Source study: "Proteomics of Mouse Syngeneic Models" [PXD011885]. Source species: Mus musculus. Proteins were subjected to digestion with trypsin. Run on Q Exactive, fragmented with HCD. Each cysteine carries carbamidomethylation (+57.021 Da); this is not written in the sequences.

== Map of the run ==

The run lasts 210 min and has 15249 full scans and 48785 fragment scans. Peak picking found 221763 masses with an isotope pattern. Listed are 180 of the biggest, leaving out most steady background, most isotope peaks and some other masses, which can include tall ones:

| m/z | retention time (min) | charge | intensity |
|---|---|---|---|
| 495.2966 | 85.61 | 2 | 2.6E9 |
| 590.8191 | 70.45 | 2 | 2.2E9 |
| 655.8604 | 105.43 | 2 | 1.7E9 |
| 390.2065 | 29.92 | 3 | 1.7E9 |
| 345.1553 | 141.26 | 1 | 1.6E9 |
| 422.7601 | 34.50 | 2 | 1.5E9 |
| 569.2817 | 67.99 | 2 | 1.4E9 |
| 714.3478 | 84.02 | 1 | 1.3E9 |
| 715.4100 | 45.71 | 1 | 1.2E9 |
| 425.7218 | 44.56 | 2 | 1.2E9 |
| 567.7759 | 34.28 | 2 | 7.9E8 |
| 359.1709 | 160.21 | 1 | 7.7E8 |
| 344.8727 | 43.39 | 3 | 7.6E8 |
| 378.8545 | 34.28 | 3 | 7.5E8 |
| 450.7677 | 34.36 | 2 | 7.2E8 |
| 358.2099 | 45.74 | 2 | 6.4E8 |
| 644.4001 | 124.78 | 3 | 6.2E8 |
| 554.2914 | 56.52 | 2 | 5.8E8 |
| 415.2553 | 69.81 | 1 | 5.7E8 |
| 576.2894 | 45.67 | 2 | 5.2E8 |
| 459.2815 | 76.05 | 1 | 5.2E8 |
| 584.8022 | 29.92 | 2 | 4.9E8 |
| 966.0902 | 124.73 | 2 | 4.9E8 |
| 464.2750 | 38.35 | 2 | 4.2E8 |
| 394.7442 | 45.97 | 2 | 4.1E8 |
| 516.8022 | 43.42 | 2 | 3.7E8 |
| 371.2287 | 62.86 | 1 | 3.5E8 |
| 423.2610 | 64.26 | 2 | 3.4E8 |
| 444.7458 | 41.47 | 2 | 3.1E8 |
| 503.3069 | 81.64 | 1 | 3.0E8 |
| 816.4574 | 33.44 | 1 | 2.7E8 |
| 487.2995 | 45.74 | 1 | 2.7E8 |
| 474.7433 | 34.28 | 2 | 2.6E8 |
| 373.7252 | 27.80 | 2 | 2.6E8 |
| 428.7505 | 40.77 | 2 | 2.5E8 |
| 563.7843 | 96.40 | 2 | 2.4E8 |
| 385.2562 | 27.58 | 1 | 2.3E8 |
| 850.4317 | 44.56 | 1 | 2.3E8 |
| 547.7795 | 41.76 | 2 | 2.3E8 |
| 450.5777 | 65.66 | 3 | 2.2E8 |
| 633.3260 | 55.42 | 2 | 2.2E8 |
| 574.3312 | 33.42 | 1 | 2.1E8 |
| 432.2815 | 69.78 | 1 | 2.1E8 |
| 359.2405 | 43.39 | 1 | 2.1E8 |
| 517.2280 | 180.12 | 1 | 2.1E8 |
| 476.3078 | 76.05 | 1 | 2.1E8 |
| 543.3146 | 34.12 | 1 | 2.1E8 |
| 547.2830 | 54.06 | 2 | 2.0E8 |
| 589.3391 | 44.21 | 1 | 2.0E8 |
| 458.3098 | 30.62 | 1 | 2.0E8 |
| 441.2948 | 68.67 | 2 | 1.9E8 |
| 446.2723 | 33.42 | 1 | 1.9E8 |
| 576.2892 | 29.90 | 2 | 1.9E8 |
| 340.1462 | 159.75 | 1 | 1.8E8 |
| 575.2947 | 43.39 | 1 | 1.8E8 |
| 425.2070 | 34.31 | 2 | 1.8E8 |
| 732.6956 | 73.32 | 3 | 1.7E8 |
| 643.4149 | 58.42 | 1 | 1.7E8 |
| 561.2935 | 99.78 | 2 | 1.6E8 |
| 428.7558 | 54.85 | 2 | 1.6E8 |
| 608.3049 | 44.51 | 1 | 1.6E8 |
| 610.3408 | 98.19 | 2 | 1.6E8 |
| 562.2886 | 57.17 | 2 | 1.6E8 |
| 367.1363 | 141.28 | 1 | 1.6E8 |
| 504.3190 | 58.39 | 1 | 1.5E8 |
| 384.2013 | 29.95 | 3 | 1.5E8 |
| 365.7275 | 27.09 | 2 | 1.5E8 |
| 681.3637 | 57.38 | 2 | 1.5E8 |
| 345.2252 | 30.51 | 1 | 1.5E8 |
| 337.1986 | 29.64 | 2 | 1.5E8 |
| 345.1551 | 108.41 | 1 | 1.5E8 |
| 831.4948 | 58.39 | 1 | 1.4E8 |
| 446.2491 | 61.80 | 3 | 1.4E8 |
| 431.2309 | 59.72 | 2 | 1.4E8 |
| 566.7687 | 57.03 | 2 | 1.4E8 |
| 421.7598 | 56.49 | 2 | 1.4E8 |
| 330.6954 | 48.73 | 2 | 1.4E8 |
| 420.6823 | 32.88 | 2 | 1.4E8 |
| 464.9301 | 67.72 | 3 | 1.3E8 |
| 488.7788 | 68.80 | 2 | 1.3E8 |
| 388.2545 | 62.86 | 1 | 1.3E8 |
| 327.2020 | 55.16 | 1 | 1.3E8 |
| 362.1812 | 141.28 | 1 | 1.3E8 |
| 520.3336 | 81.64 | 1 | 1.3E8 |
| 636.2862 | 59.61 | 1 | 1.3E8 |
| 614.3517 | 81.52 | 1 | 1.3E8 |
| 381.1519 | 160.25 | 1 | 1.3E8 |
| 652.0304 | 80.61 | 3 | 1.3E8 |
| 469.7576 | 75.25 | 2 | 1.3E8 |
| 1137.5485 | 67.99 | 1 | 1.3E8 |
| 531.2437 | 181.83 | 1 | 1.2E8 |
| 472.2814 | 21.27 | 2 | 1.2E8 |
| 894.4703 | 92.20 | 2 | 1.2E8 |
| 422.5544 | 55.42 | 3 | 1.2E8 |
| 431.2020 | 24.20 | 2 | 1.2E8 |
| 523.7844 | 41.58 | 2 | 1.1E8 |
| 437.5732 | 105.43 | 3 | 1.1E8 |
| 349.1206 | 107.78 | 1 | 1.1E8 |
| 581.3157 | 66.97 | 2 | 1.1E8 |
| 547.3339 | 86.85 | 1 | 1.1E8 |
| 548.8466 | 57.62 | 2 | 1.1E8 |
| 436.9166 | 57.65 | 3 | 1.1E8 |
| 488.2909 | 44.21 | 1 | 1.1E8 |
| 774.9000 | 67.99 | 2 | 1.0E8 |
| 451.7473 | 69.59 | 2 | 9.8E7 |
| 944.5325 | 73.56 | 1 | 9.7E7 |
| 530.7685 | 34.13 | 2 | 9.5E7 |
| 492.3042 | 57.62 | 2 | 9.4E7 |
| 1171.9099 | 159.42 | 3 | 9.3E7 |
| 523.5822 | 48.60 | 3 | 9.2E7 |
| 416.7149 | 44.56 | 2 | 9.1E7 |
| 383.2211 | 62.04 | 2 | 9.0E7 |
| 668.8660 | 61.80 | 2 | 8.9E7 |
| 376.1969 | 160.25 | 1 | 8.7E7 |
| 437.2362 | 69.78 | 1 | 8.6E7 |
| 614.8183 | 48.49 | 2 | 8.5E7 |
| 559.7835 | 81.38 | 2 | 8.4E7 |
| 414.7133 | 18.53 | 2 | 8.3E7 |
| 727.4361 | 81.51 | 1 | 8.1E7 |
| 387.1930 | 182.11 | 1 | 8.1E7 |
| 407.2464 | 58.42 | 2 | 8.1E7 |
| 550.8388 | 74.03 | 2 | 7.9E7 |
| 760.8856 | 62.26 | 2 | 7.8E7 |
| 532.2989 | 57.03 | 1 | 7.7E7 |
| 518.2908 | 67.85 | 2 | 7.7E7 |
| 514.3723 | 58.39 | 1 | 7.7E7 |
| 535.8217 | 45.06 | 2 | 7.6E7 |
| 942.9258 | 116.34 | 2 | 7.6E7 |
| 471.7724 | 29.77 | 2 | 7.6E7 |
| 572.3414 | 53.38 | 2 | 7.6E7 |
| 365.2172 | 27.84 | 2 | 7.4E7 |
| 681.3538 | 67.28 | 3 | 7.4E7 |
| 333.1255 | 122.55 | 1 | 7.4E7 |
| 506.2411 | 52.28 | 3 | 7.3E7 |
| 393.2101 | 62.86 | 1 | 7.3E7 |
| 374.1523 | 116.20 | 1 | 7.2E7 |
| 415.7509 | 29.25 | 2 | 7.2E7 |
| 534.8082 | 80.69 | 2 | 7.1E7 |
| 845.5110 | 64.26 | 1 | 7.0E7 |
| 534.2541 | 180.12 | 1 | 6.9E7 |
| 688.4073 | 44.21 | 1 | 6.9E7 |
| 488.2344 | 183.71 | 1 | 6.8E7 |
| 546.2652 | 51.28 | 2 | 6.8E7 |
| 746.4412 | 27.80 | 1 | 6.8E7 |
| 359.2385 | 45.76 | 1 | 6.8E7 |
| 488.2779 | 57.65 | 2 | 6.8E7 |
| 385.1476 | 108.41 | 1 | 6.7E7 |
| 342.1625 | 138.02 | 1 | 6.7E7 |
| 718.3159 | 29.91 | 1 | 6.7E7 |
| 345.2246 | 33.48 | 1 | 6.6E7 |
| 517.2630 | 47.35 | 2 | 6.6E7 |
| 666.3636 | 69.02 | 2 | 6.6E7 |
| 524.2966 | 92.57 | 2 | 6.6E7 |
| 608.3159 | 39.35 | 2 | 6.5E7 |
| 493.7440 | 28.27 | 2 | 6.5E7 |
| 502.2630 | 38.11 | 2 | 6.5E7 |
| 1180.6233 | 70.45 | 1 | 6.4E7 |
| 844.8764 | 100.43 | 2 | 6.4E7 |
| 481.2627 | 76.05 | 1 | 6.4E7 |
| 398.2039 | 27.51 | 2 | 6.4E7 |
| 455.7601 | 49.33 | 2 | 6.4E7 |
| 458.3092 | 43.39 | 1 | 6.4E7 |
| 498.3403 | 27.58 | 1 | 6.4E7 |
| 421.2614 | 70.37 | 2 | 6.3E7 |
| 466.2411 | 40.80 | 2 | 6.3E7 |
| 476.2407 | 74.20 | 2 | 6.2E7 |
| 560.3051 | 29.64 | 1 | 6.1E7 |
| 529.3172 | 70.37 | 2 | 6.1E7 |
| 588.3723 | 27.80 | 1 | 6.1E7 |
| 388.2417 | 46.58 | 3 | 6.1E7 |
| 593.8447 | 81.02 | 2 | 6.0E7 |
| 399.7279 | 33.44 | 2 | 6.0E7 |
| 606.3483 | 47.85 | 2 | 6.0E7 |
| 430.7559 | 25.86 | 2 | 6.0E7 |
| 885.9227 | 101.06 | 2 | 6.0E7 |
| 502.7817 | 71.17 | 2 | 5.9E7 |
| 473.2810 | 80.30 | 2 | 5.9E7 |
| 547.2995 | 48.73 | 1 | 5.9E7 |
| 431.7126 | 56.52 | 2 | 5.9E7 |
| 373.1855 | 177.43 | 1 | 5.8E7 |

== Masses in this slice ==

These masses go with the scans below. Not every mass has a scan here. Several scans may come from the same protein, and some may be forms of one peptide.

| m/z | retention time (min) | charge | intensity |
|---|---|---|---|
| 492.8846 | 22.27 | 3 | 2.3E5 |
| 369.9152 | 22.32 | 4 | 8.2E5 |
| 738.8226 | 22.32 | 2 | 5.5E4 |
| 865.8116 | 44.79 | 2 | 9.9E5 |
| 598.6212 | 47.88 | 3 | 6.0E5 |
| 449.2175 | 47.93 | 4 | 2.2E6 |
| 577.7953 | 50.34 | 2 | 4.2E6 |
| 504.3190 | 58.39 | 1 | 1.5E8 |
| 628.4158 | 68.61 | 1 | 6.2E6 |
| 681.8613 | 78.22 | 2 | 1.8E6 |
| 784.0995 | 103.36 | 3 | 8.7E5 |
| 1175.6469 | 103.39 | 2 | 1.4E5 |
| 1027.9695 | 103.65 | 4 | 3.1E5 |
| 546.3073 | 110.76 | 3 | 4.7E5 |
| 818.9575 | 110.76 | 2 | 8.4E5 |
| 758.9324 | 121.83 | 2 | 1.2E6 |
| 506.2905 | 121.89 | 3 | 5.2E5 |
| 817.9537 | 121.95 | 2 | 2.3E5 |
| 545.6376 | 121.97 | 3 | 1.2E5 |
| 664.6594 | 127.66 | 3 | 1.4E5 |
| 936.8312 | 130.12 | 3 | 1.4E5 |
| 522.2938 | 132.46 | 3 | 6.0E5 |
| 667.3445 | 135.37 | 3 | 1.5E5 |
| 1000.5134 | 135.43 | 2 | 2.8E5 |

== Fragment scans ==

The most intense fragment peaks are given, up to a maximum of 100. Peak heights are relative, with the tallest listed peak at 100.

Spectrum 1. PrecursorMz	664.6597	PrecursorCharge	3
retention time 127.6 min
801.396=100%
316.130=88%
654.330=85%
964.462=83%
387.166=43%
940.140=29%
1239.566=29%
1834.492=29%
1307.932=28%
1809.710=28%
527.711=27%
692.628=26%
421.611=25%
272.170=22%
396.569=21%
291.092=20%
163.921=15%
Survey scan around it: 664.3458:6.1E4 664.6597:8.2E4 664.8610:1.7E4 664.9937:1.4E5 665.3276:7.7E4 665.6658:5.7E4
Best match: [-17.0265]-QGFAATLEQVYFGTSHPR (highly likely)
Marked peaks: y2 (272.170); y6 (654.330); y7 (801.396); y8 (964.462); b3 (316.130); b4 (387.166)

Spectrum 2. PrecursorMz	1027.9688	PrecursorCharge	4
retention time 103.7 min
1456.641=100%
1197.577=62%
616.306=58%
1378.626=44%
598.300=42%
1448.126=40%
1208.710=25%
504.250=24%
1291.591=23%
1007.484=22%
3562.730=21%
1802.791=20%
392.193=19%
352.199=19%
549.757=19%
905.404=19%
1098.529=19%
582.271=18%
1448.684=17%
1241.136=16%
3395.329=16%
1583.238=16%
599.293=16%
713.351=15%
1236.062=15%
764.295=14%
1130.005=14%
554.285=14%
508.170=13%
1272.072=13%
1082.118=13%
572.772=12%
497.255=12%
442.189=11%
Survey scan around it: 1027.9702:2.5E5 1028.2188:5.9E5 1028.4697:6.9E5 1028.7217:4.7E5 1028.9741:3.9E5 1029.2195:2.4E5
Best match: LHTYTPPQCVPENTGYTYALSSSYSSDALDFETEHK (highly likely)
Marked peaks: y7 (905.404); y11 (1291.591); y12 (1378.626); y16 (1802.791); y22^2 (1236.062); y26^2 (1456.641); b3 (352.199); b5 (616.306); b6 (713.351); b9^2 (549.757); b10 (1197.577); b10^2 (599.293); y26-NH3^2 (1448.126); b4-H2O (497.255); b5-H2O (598.300); int PPQCV (582.271)

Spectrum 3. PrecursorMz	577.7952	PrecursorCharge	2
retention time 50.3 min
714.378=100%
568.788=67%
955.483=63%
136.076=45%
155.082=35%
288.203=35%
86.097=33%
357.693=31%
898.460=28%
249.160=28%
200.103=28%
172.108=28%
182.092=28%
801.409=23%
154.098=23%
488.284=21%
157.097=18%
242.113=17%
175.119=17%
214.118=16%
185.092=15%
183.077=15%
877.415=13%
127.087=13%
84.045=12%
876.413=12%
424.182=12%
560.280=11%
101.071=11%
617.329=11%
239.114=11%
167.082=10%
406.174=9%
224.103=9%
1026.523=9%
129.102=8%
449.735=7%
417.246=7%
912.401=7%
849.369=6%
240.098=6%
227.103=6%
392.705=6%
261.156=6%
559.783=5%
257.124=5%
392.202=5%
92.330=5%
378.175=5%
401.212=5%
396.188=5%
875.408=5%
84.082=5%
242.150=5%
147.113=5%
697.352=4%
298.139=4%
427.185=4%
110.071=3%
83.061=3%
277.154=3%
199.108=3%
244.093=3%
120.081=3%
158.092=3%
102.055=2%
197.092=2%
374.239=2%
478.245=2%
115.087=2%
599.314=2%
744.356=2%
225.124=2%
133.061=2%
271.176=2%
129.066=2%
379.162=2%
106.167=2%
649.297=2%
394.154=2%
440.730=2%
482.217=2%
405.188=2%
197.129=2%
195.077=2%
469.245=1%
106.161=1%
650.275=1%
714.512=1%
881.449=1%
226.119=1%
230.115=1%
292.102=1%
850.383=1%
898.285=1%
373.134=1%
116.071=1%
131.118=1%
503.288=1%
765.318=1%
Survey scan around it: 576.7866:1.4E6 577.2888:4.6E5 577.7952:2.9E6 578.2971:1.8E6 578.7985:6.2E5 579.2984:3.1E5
Best match: QAGPSPEAELR (almost certain)
Marked peaks: y1 (175.119); y2 (288.203); y3 (417.246); y4 (488.284); y5 (617.329); y6 (714.378); y6^2 (357.693); y7 (801.409); y7^2 (401.212); y8 (898.460); y8^2 (449.735); y9 (955.483); y9^2 (478.245); y10 (1026.523); b2 (200.103); b3 (257.124); y1-NH3 (158.092); y2-NH3 (271.176); y5-H2O (599.314); y6-NH3 (697.352); y7-H2O^2 (392.202); y8-H2O^2 (440.730); y9-H2O^2 (469.245); b2-H2O (182.092); b2-NH3 (183.077); b3-H2O (239.114); b3-NH3 (240.098); b5-NH3 (424.182); b7-H2O (649.297); b7-NH3 (650.275); b9-H2O (849.369); a1 (101.071); a2 (172.108); precursor-H2O^2 (568.788); int GP-CO (127.087); int AG (129.066); int GP (155.082); int PS-CO (157.097); int PS-H2O (167.082); int PS (185.092); int PE-CO (199.108); int GPS-H2O (224.103); int AGP (226.119); int PE (227.103); int GPS (242.113); int PEA (298.139); int PEAE (427.185); immonium E-H2O (84.045); immonium L/I (86.097); immonium E (102.055)

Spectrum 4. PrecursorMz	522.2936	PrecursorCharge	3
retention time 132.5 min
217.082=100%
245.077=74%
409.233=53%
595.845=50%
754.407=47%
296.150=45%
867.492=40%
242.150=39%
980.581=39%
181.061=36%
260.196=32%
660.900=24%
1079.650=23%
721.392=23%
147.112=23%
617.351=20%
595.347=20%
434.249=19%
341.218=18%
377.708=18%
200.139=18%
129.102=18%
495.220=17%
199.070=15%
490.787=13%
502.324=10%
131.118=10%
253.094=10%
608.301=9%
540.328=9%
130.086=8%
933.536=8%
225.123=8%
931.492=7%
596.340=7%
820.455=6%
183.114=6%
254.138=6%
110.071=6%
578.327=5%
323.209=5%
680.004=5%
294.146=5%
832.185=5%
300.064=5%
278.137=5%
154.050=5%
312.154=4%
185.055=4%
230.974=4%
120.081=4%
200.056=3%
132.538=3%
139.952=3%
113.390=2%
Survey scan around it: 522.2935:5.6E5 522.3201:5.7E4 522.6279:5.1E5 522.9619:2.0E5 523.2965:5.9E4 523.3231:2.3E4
Best match: DELQVLLHDLELK (almost certain)
Marked peaks: y1 (147.112); y2 (260.196); y4 (502.324); y5 (617.351); y6 (754.407); y6^2 (377.708); y7 (867.492); y7^2 (434.249); y8 (980.581); y8^2 (490.787); y9 (1079.650); y9^2 (540.328); y11^2 (660.900); b2 (245.077); y1-H2O (129.102); y1-NH3 (130.086); y10-H2O^2 (595.347); y10-NH3^2 (595.845); b8-NH3 (931.492); a2 (217.082); int LQ (242.150); int HD (253.094); int LQV (341.218); int HDLE (495.220); immonium H (110.071)

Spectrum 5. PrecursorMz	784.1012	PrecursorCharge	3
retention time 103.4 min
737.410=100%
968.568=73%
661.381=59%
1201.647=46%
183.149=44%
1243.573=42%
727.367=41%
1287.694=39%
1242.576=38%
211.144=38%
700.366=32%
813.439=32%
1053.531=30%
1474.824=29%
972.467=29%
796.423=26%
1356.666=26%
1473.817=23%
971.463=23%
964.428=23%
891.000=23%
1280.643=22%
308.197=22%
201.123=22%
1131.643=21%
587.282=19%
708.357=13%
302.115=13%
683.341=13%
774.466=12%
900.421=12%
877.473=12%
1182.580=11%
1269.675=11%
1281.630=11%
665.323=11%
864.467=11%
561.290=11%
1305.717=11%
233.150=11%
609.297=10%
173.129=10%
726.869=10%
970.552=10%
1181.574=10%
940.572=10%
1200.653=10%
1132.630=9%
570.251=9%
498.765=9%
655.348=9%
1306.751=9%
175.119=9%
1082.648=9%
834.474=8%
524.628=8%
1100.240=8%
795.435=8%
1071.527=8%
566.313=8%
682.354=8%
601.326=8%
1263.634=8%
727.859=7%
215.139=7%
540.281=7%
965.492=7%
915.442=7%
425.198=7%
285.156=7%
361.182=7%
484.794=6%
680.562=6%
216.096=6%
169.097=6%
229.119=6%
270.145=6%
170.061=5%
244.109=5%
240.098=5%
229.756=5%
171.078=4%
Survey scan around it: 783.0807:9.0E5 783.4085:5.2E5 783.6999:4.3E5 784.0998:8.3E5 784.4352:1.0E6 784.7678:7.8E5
Best match: ISSQGNLIPARPAPAPPLYSSLT (highly likely)
Marked peaks: y2 (233.150); y8 (877.473); b2 (201.123); b6 (587.282); b7 (700.366); b8 (813.439); b13 (1305.717); b15 (1473.817); b15^2 (737.410); b17^2 (834.474); b18^2 (891.000); y2-H2O (215.139); b3-H2O (270.145); b6-NH3 (570.251); b7-H2O (682.354); b7-NH3 (683.341); b8-H2O (795.435); b8-NH3 (796.423); b13-H2O (1287.694); a2 (173.129); int GNL (285.156); int PPL (308.197); b15 isotope (1474.824)
Probable co-eluting peptide: LPIGDVATQYFADR/2 at m/z 783.40, with y1 (175.119); b2 (211.144); y3 (361.182); y7 (900.421); y8 (971.463); y11 (1242.576)

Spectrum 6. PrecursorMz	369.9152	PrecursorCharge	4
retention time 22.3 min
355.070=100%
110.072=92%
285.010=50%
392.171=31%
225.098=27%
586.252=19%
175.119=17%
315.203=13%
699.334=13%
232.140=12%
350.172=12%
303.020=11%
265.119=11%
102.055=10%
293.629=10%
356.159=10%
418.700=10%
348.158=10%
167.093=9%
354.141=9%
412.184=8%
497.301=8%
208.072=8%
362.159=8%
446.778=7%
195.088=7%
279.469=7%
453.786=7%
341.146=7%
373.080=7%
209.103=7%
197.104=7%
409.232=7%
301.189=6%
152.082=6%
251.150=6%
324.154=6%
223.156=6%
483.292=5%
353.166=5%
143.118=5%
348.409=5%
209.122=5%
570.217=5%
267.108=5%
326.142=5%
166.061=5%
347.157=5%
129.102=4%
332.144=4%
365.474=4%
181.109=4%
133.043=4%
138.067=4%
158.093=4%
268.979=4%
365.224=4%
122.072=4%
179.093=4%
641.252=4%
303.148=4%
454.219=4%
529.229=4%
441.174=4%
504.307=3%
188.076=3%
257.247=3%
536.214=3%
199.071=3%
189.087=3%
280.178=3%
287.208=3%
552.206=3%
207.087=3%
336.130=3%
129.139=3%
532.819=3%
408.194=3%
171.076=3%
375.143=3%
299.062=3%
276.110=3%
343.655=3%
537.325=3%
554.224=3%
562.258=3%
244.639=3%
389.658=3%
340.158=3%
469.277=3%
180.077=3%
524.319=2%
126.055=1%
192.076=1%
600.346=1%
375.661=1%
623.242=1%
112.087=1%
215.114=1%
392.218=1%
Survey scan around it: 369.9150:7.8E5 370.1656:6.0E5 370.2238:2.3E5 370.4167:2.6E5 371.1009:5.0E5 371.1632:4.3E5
Best match: SHESEAHLGHCGR (almost certain)
Marked peaks: y1 (175.119); y2 (232.140); y3 (392.171); y4 (529.229); y4^2 (265.119); y5 (586.252); y5^2 (293.629); y6 (699.334); y6^2 (350.172); y7^2 (418.700); y7^3 (279.469); y8^2 (454.219); y8^3 (303.148); y10^2 (562.258); y12^4 (348.158); b2 (225.098); b3 (354.141); b4 (441.174); b5 (570.217); b6 (641.252); b7^2 (389.658); y1-NH3 (158.093); y2-NH3 (215.114); y3-NH3 (375.143); y3-NH3^2 (188.076); b2-H2O (207.087); b3-H2O (336.130); b5-H2O (552.206); b6-H2O (623.242); a2 (197.104); a3 (326.142); int GH-CO (167.093); int AH-CO (181.109); int GH (195.088); int AH (209.103); int HL-CO (223.156); int HL (251.150); int HE (267.108); immonium E (102.055); immonium H (110.072); immonium R-NH3 (112.087); immonium C(cam) (133.043); y12^4 isotope (348.409)

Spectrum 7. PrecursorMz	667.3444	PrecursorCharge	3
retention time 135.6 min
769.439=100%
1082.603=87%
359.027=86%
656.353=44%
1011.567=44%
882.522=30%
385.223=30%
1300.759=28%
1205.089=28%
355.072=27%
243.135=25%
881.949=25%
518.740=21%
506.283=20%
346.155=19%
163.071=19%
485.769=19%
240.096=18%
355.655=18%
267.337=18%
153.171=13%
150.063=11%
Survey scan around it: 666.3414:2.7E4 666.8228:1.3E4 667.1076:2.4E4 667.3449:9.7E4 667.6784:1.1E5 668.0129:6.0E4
Best match: RTPMGLLLEALGQEQEAGS (highly likely)
Marked peaks: y2 (163.071); b6 (656.353); b7 (769.439); b7^2 (385.223); b8 (882.522); b9 (1011.567); b9^2 (506.283); b10 (1082.603); int LE (243.135)

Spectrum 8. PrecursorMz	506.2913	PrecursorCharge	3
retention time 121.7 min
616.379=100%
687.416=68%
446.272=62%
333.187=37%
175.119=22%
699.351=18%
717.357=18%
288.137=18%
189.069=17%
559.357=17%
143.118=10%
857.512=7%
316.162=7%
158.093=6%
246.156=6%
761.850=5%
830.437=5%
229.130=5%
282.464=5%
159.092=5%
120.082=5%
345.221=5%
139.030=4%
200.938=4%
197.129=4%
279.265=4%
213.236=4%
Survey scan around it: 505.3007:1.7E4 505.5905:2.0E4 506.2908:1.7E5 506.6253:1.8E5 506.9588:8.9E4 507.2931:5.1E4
Best match: MGVITASGLAGLLSAR (almost certain)
Marked peaks: y1 (175.119); y2 (246.156); y3 (333.187); y4 (446.272); y5 (559.357); y6 (616.379); y7 (687.416); y9 (857.512); b2 (189.069); b3 (288.137); b8 (717.357); b9 (830.437); y1-NH3 (158.093); y2-NH3 (229.130); y3-NH3 (316.162); b8-H2O (699.351)

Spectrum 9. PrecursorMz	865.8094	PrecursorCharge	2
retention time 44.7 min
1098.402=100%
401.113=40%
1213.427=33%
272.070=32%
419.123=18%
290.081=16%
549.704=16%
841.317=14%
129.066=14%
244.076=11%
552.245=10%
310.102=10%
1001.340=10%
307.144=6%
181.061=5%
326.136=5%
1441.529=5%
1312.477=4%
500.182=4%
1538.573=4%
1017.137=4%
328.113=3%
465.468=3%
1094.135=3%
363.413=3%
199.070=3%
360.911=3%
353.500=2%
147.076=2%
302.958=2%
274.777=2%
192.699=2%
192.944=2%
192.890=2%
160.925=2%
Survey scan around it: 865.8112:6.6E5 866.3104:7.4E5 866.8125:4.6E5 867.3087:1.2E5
Best match: ECEVDPCCEGSTCK (almost certain)
Marked peaks: y2 (307.144); y5 (552.245); y7 (841.317); y8 (1001.340); y9 (1098.402); y9^2 (549.704); y10 (1213.427); y12 (1441.529); b2 (290.081); b3 (419.123); b2-H2O (272.070); b3-H2O (401.113); b4-H2O (500.182)

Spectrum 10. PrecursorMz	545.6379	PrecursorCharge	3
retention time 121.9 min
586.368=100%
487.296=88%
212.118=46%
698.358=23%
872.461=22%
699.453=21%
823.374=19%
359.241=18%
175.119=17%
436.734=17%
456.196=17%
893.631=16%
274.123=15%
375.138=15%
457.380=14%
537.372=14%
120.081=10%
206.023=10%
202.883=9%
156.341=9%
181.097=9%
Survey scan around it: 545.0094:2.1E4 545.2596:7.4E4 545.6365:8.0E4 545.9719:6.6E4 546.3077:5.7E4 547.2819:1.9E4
Best match: LCIYTGDLLVQALR (almost certain)
Marked peaks: y1 (175.119); y3 (359.241); y4 (487.296); y5 (586.368); y6 (699.453); b2 (274.123); b7 (823.374)

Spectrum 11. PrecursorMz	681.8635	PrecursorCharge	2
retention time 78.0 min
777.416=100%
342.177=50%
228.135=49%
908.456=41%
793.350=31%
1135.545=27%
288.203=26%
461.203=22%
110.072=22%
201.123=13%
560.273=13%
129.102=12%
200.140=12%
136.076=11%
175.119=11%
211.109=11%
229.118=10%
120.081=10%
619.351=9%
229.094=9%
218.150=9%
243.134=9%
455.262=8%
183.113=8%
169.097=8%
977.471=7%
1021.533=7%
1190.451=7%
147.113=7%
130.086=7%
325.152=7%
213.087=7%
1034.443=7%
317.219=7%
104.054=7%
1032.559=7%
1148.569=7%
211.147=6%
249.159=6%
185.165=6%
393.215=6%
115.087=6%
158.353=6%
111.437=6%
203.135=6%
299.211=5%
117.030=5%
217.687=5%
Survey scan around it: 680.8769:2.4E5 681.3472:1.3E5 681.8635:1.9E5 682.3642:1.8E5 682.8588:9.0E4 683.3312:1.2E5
Best match: INNLMPAYEVAK (almost certain)
Marked peaks: y1 (147.113); y2 (218.150); y3 (317.219); y7 (777.416); y8 (908.456); y9 (1021.533); b2 (228.135); b3 (342.177); b4 (455.262); y1-H2O (129.102); y1-NH3 (130.086); y2-NH3 (201.123); b2-NH3 (211.109); b3-NH3 (325.152); a2 (200.140); int PA (169.097); int NN (229.094); int EV (229.118); int PAYE (461.203); int PAYEV (560.273); immonium M (104.054); immonium Y (136.076)

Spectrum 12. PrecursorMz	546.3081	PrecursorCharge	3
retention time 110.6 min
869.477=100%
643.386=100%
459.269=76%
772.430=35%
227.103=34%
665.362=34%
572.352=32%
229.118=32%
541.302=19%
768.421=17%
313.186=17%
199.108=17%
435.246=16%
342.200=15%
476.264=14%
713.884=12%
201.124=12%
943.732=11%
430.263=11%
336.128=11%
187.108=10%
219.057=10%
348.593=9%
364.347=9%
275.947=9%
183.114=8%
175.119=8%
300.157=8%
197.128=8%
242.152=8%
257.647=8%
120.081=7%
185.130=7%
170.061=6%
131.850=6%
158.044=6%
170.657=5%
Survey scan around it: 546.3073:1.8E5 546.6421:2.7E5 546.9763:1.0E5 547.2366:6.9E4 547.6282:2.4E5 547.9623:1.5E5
Best match: IDIAQLNPEALGNIR (almost certain)
Marked peaks: y1 (175.119); y4 (459.269); y5 (572.352); y6 (643.386); y7 (772.430); y8 (869.477); y8^2 (435.246); b2 (229.118); b3 (342.200); b5 (541.302); b7 (768.421); a2 (201.124); int IA (185.130); int PE-CO (199.108); int PE (227.103); int QL (242.152); int DIA (300.157); int IAQ (313.186)

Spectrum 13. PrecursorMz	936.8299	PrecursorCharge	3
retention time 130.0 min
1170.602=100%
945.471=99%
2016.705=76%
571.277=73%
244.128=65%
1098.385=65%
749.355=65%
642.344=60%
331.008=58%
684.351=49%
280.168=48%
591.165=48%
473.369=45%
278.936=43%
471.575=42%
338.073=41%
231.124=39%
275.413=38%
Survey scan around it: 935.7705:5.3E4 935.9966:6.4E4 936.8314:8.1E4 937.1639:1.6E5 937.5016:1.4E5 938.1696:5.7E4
Best match: SPLQELYNPIQLELSNTAILHQMR (about even)
Marked peaks: y4 (571.277); y5 (684.351); y10 (1170.602); y11^2 (642.344); b8 (945.471); b3-H2O (280.168)

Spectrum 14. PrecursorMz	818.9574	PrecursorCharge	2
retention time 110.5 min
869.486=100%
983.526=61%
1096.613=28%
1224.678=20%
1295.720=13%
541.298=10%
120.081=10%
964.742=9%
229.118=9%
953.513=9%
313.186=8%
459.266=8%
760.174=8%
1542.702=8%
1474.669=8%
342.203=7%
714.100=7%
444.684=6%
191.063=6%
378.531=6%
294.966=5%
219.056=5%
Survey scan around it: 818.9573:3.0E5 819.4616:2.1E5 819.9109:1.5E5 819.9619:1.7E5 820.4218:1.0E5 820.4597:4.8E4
The same neutral mass as scan 12, in a different charge state and at about the same time. Recurring here: scan 12's b2, b3, b5, y4 and y8.
Best match: IDIAQLNPEALGNIR (almost certain)
Marked peaks: y4 (459.266); y8 (869.486); y9 (983.526); y10 (1096.613); y11 (1224.678); y12 (1295.720); b2 (229.118); b3 (342.203); b5 (541.298); int IAQ (313.186)

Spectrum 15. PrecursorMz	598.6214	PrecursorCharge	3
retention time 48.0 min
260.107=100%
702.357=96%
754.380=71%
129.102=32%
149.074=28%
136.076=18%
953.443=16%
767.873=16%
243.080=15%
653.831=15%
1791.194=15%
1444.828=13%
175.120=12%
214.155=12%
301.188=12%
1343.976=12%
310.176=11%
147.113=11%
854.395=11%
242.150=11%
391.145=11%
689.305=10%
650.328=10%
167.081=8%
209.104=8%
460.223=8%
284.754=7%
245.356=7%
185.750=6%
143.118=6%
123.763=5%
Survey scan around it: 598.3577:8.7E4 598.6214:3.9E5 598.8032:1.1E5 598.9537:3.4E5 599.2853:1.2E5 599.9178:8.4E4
Best match: MQMPSSAGLHPTGHQSK (highly likely)
Marked peaks: y1 (147.113); y7 (754.380); y13^2 (653.831); y14^2 (702.357); y15^2 (767.873); b2 (260.107); b3 (391.145); y1-H2O (129.102); b2-NH3 (243.080); int AGL (242.150)

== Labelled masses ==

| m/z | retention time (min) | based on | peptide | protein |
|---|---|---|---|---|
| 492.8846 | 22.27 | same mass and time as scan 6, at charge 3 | SHESEAHLGHCGR | Sun1 |
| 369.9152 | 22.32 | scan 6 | SHESEAHLGHCGR | Sun1 |
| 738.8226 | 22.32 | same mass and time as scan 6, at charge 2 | SHESEAHLGHCGR | Sun1 |
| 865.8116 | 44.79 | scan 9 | ECEVDPCCEGSTCK | Adam9 |
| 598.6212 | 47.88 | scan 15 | MQMPSSAGLHPTGHQSK | Rrs1 |
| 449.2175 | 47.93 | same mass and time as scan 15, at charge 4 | MQMPSSAGLHPTGHQSK | Rrs1 |
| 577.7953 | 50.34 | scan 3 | QAGPSPEAELR | Rrs1 |
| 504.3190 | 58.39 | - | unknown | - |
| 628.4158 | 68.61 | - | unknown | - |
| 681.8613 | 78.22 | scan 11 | INNLMPAYEVAK | Ugcg |
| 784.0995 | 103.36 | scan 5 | ISSQGNLIPARPAPAPPLYSSLT | Adam9 |
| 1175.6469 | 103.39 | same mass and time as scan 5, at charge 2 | ISSQGNLIPARPAPAPPLYSSLT | Adam9 |
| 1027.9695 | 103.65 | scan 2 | LHTYTPPQCVPENTGYTYALSSSYSSDALDFETEHK | Sun1 |
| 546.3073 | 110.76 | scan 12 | IDIAQLNPEALGNIR | Cdca8 |
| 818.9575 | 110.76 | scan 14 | IDIAQLNPEALGNIR | Cdca8 |
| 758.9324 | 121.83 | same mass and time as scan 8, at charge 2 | MGVITASGLAGLLSAR | Apool |
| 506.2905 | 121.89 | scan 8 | MGVITASGLAGLLSAR | Apool |
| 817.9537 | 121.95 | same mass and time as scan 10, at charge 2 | LCIYTGDLLVQALR | Sun1 |
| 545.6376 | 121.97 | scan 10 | LCIYTGDLLVQALR | Sun1 |
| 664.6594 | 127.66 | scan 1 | [-17.0265]-QGFAATLEQVYFGTSHPR | Ugcg |
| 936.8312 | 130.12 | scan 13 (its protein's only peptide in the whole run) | SPLQELYNPIQLELSNTAILHQMR (uncertain) | Chst11, if the peptide is right (rests on one peptide) |
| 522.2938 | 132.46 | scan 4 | DELQVLLHDLELK | Sun1 |
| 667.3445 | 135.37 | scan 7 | RTPMGLLLEALGQEQEAGS | Praf2 |
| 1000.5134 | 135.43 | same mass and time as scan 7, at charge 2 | RTPMGLLLEALGQEQEAGS | Praf2 |

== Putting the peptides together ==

- Scans 1 and 11: 2 peptides of Ceramide glucosyltransferase (Ugcg, O88693). These scans cover residues 125-136 and 178-195 of its 394 residues.
- Scans 2, 4, 6 and 10: 4 peptides of SUN domain-containing protein 1 (Sun1, Q9D666). These scans cover residues 6-41, 280-292, 339-352 and 674-686 of its 913 residues.
- Scans 3 and 15: 2 peptides of Ribosome biogenesis regulatory protein homolog (Rrs1, Q9CYH6). These scans cover residues 52-62 and 199-215 of its 365 residues.
- Scans 5 and 9: 2 peptides of Disintegrin and metalloproteinase domain-containing protein 9 (Adam9, Q61072). These scans cover residues 435-448 and 823-845 of its 845 residues.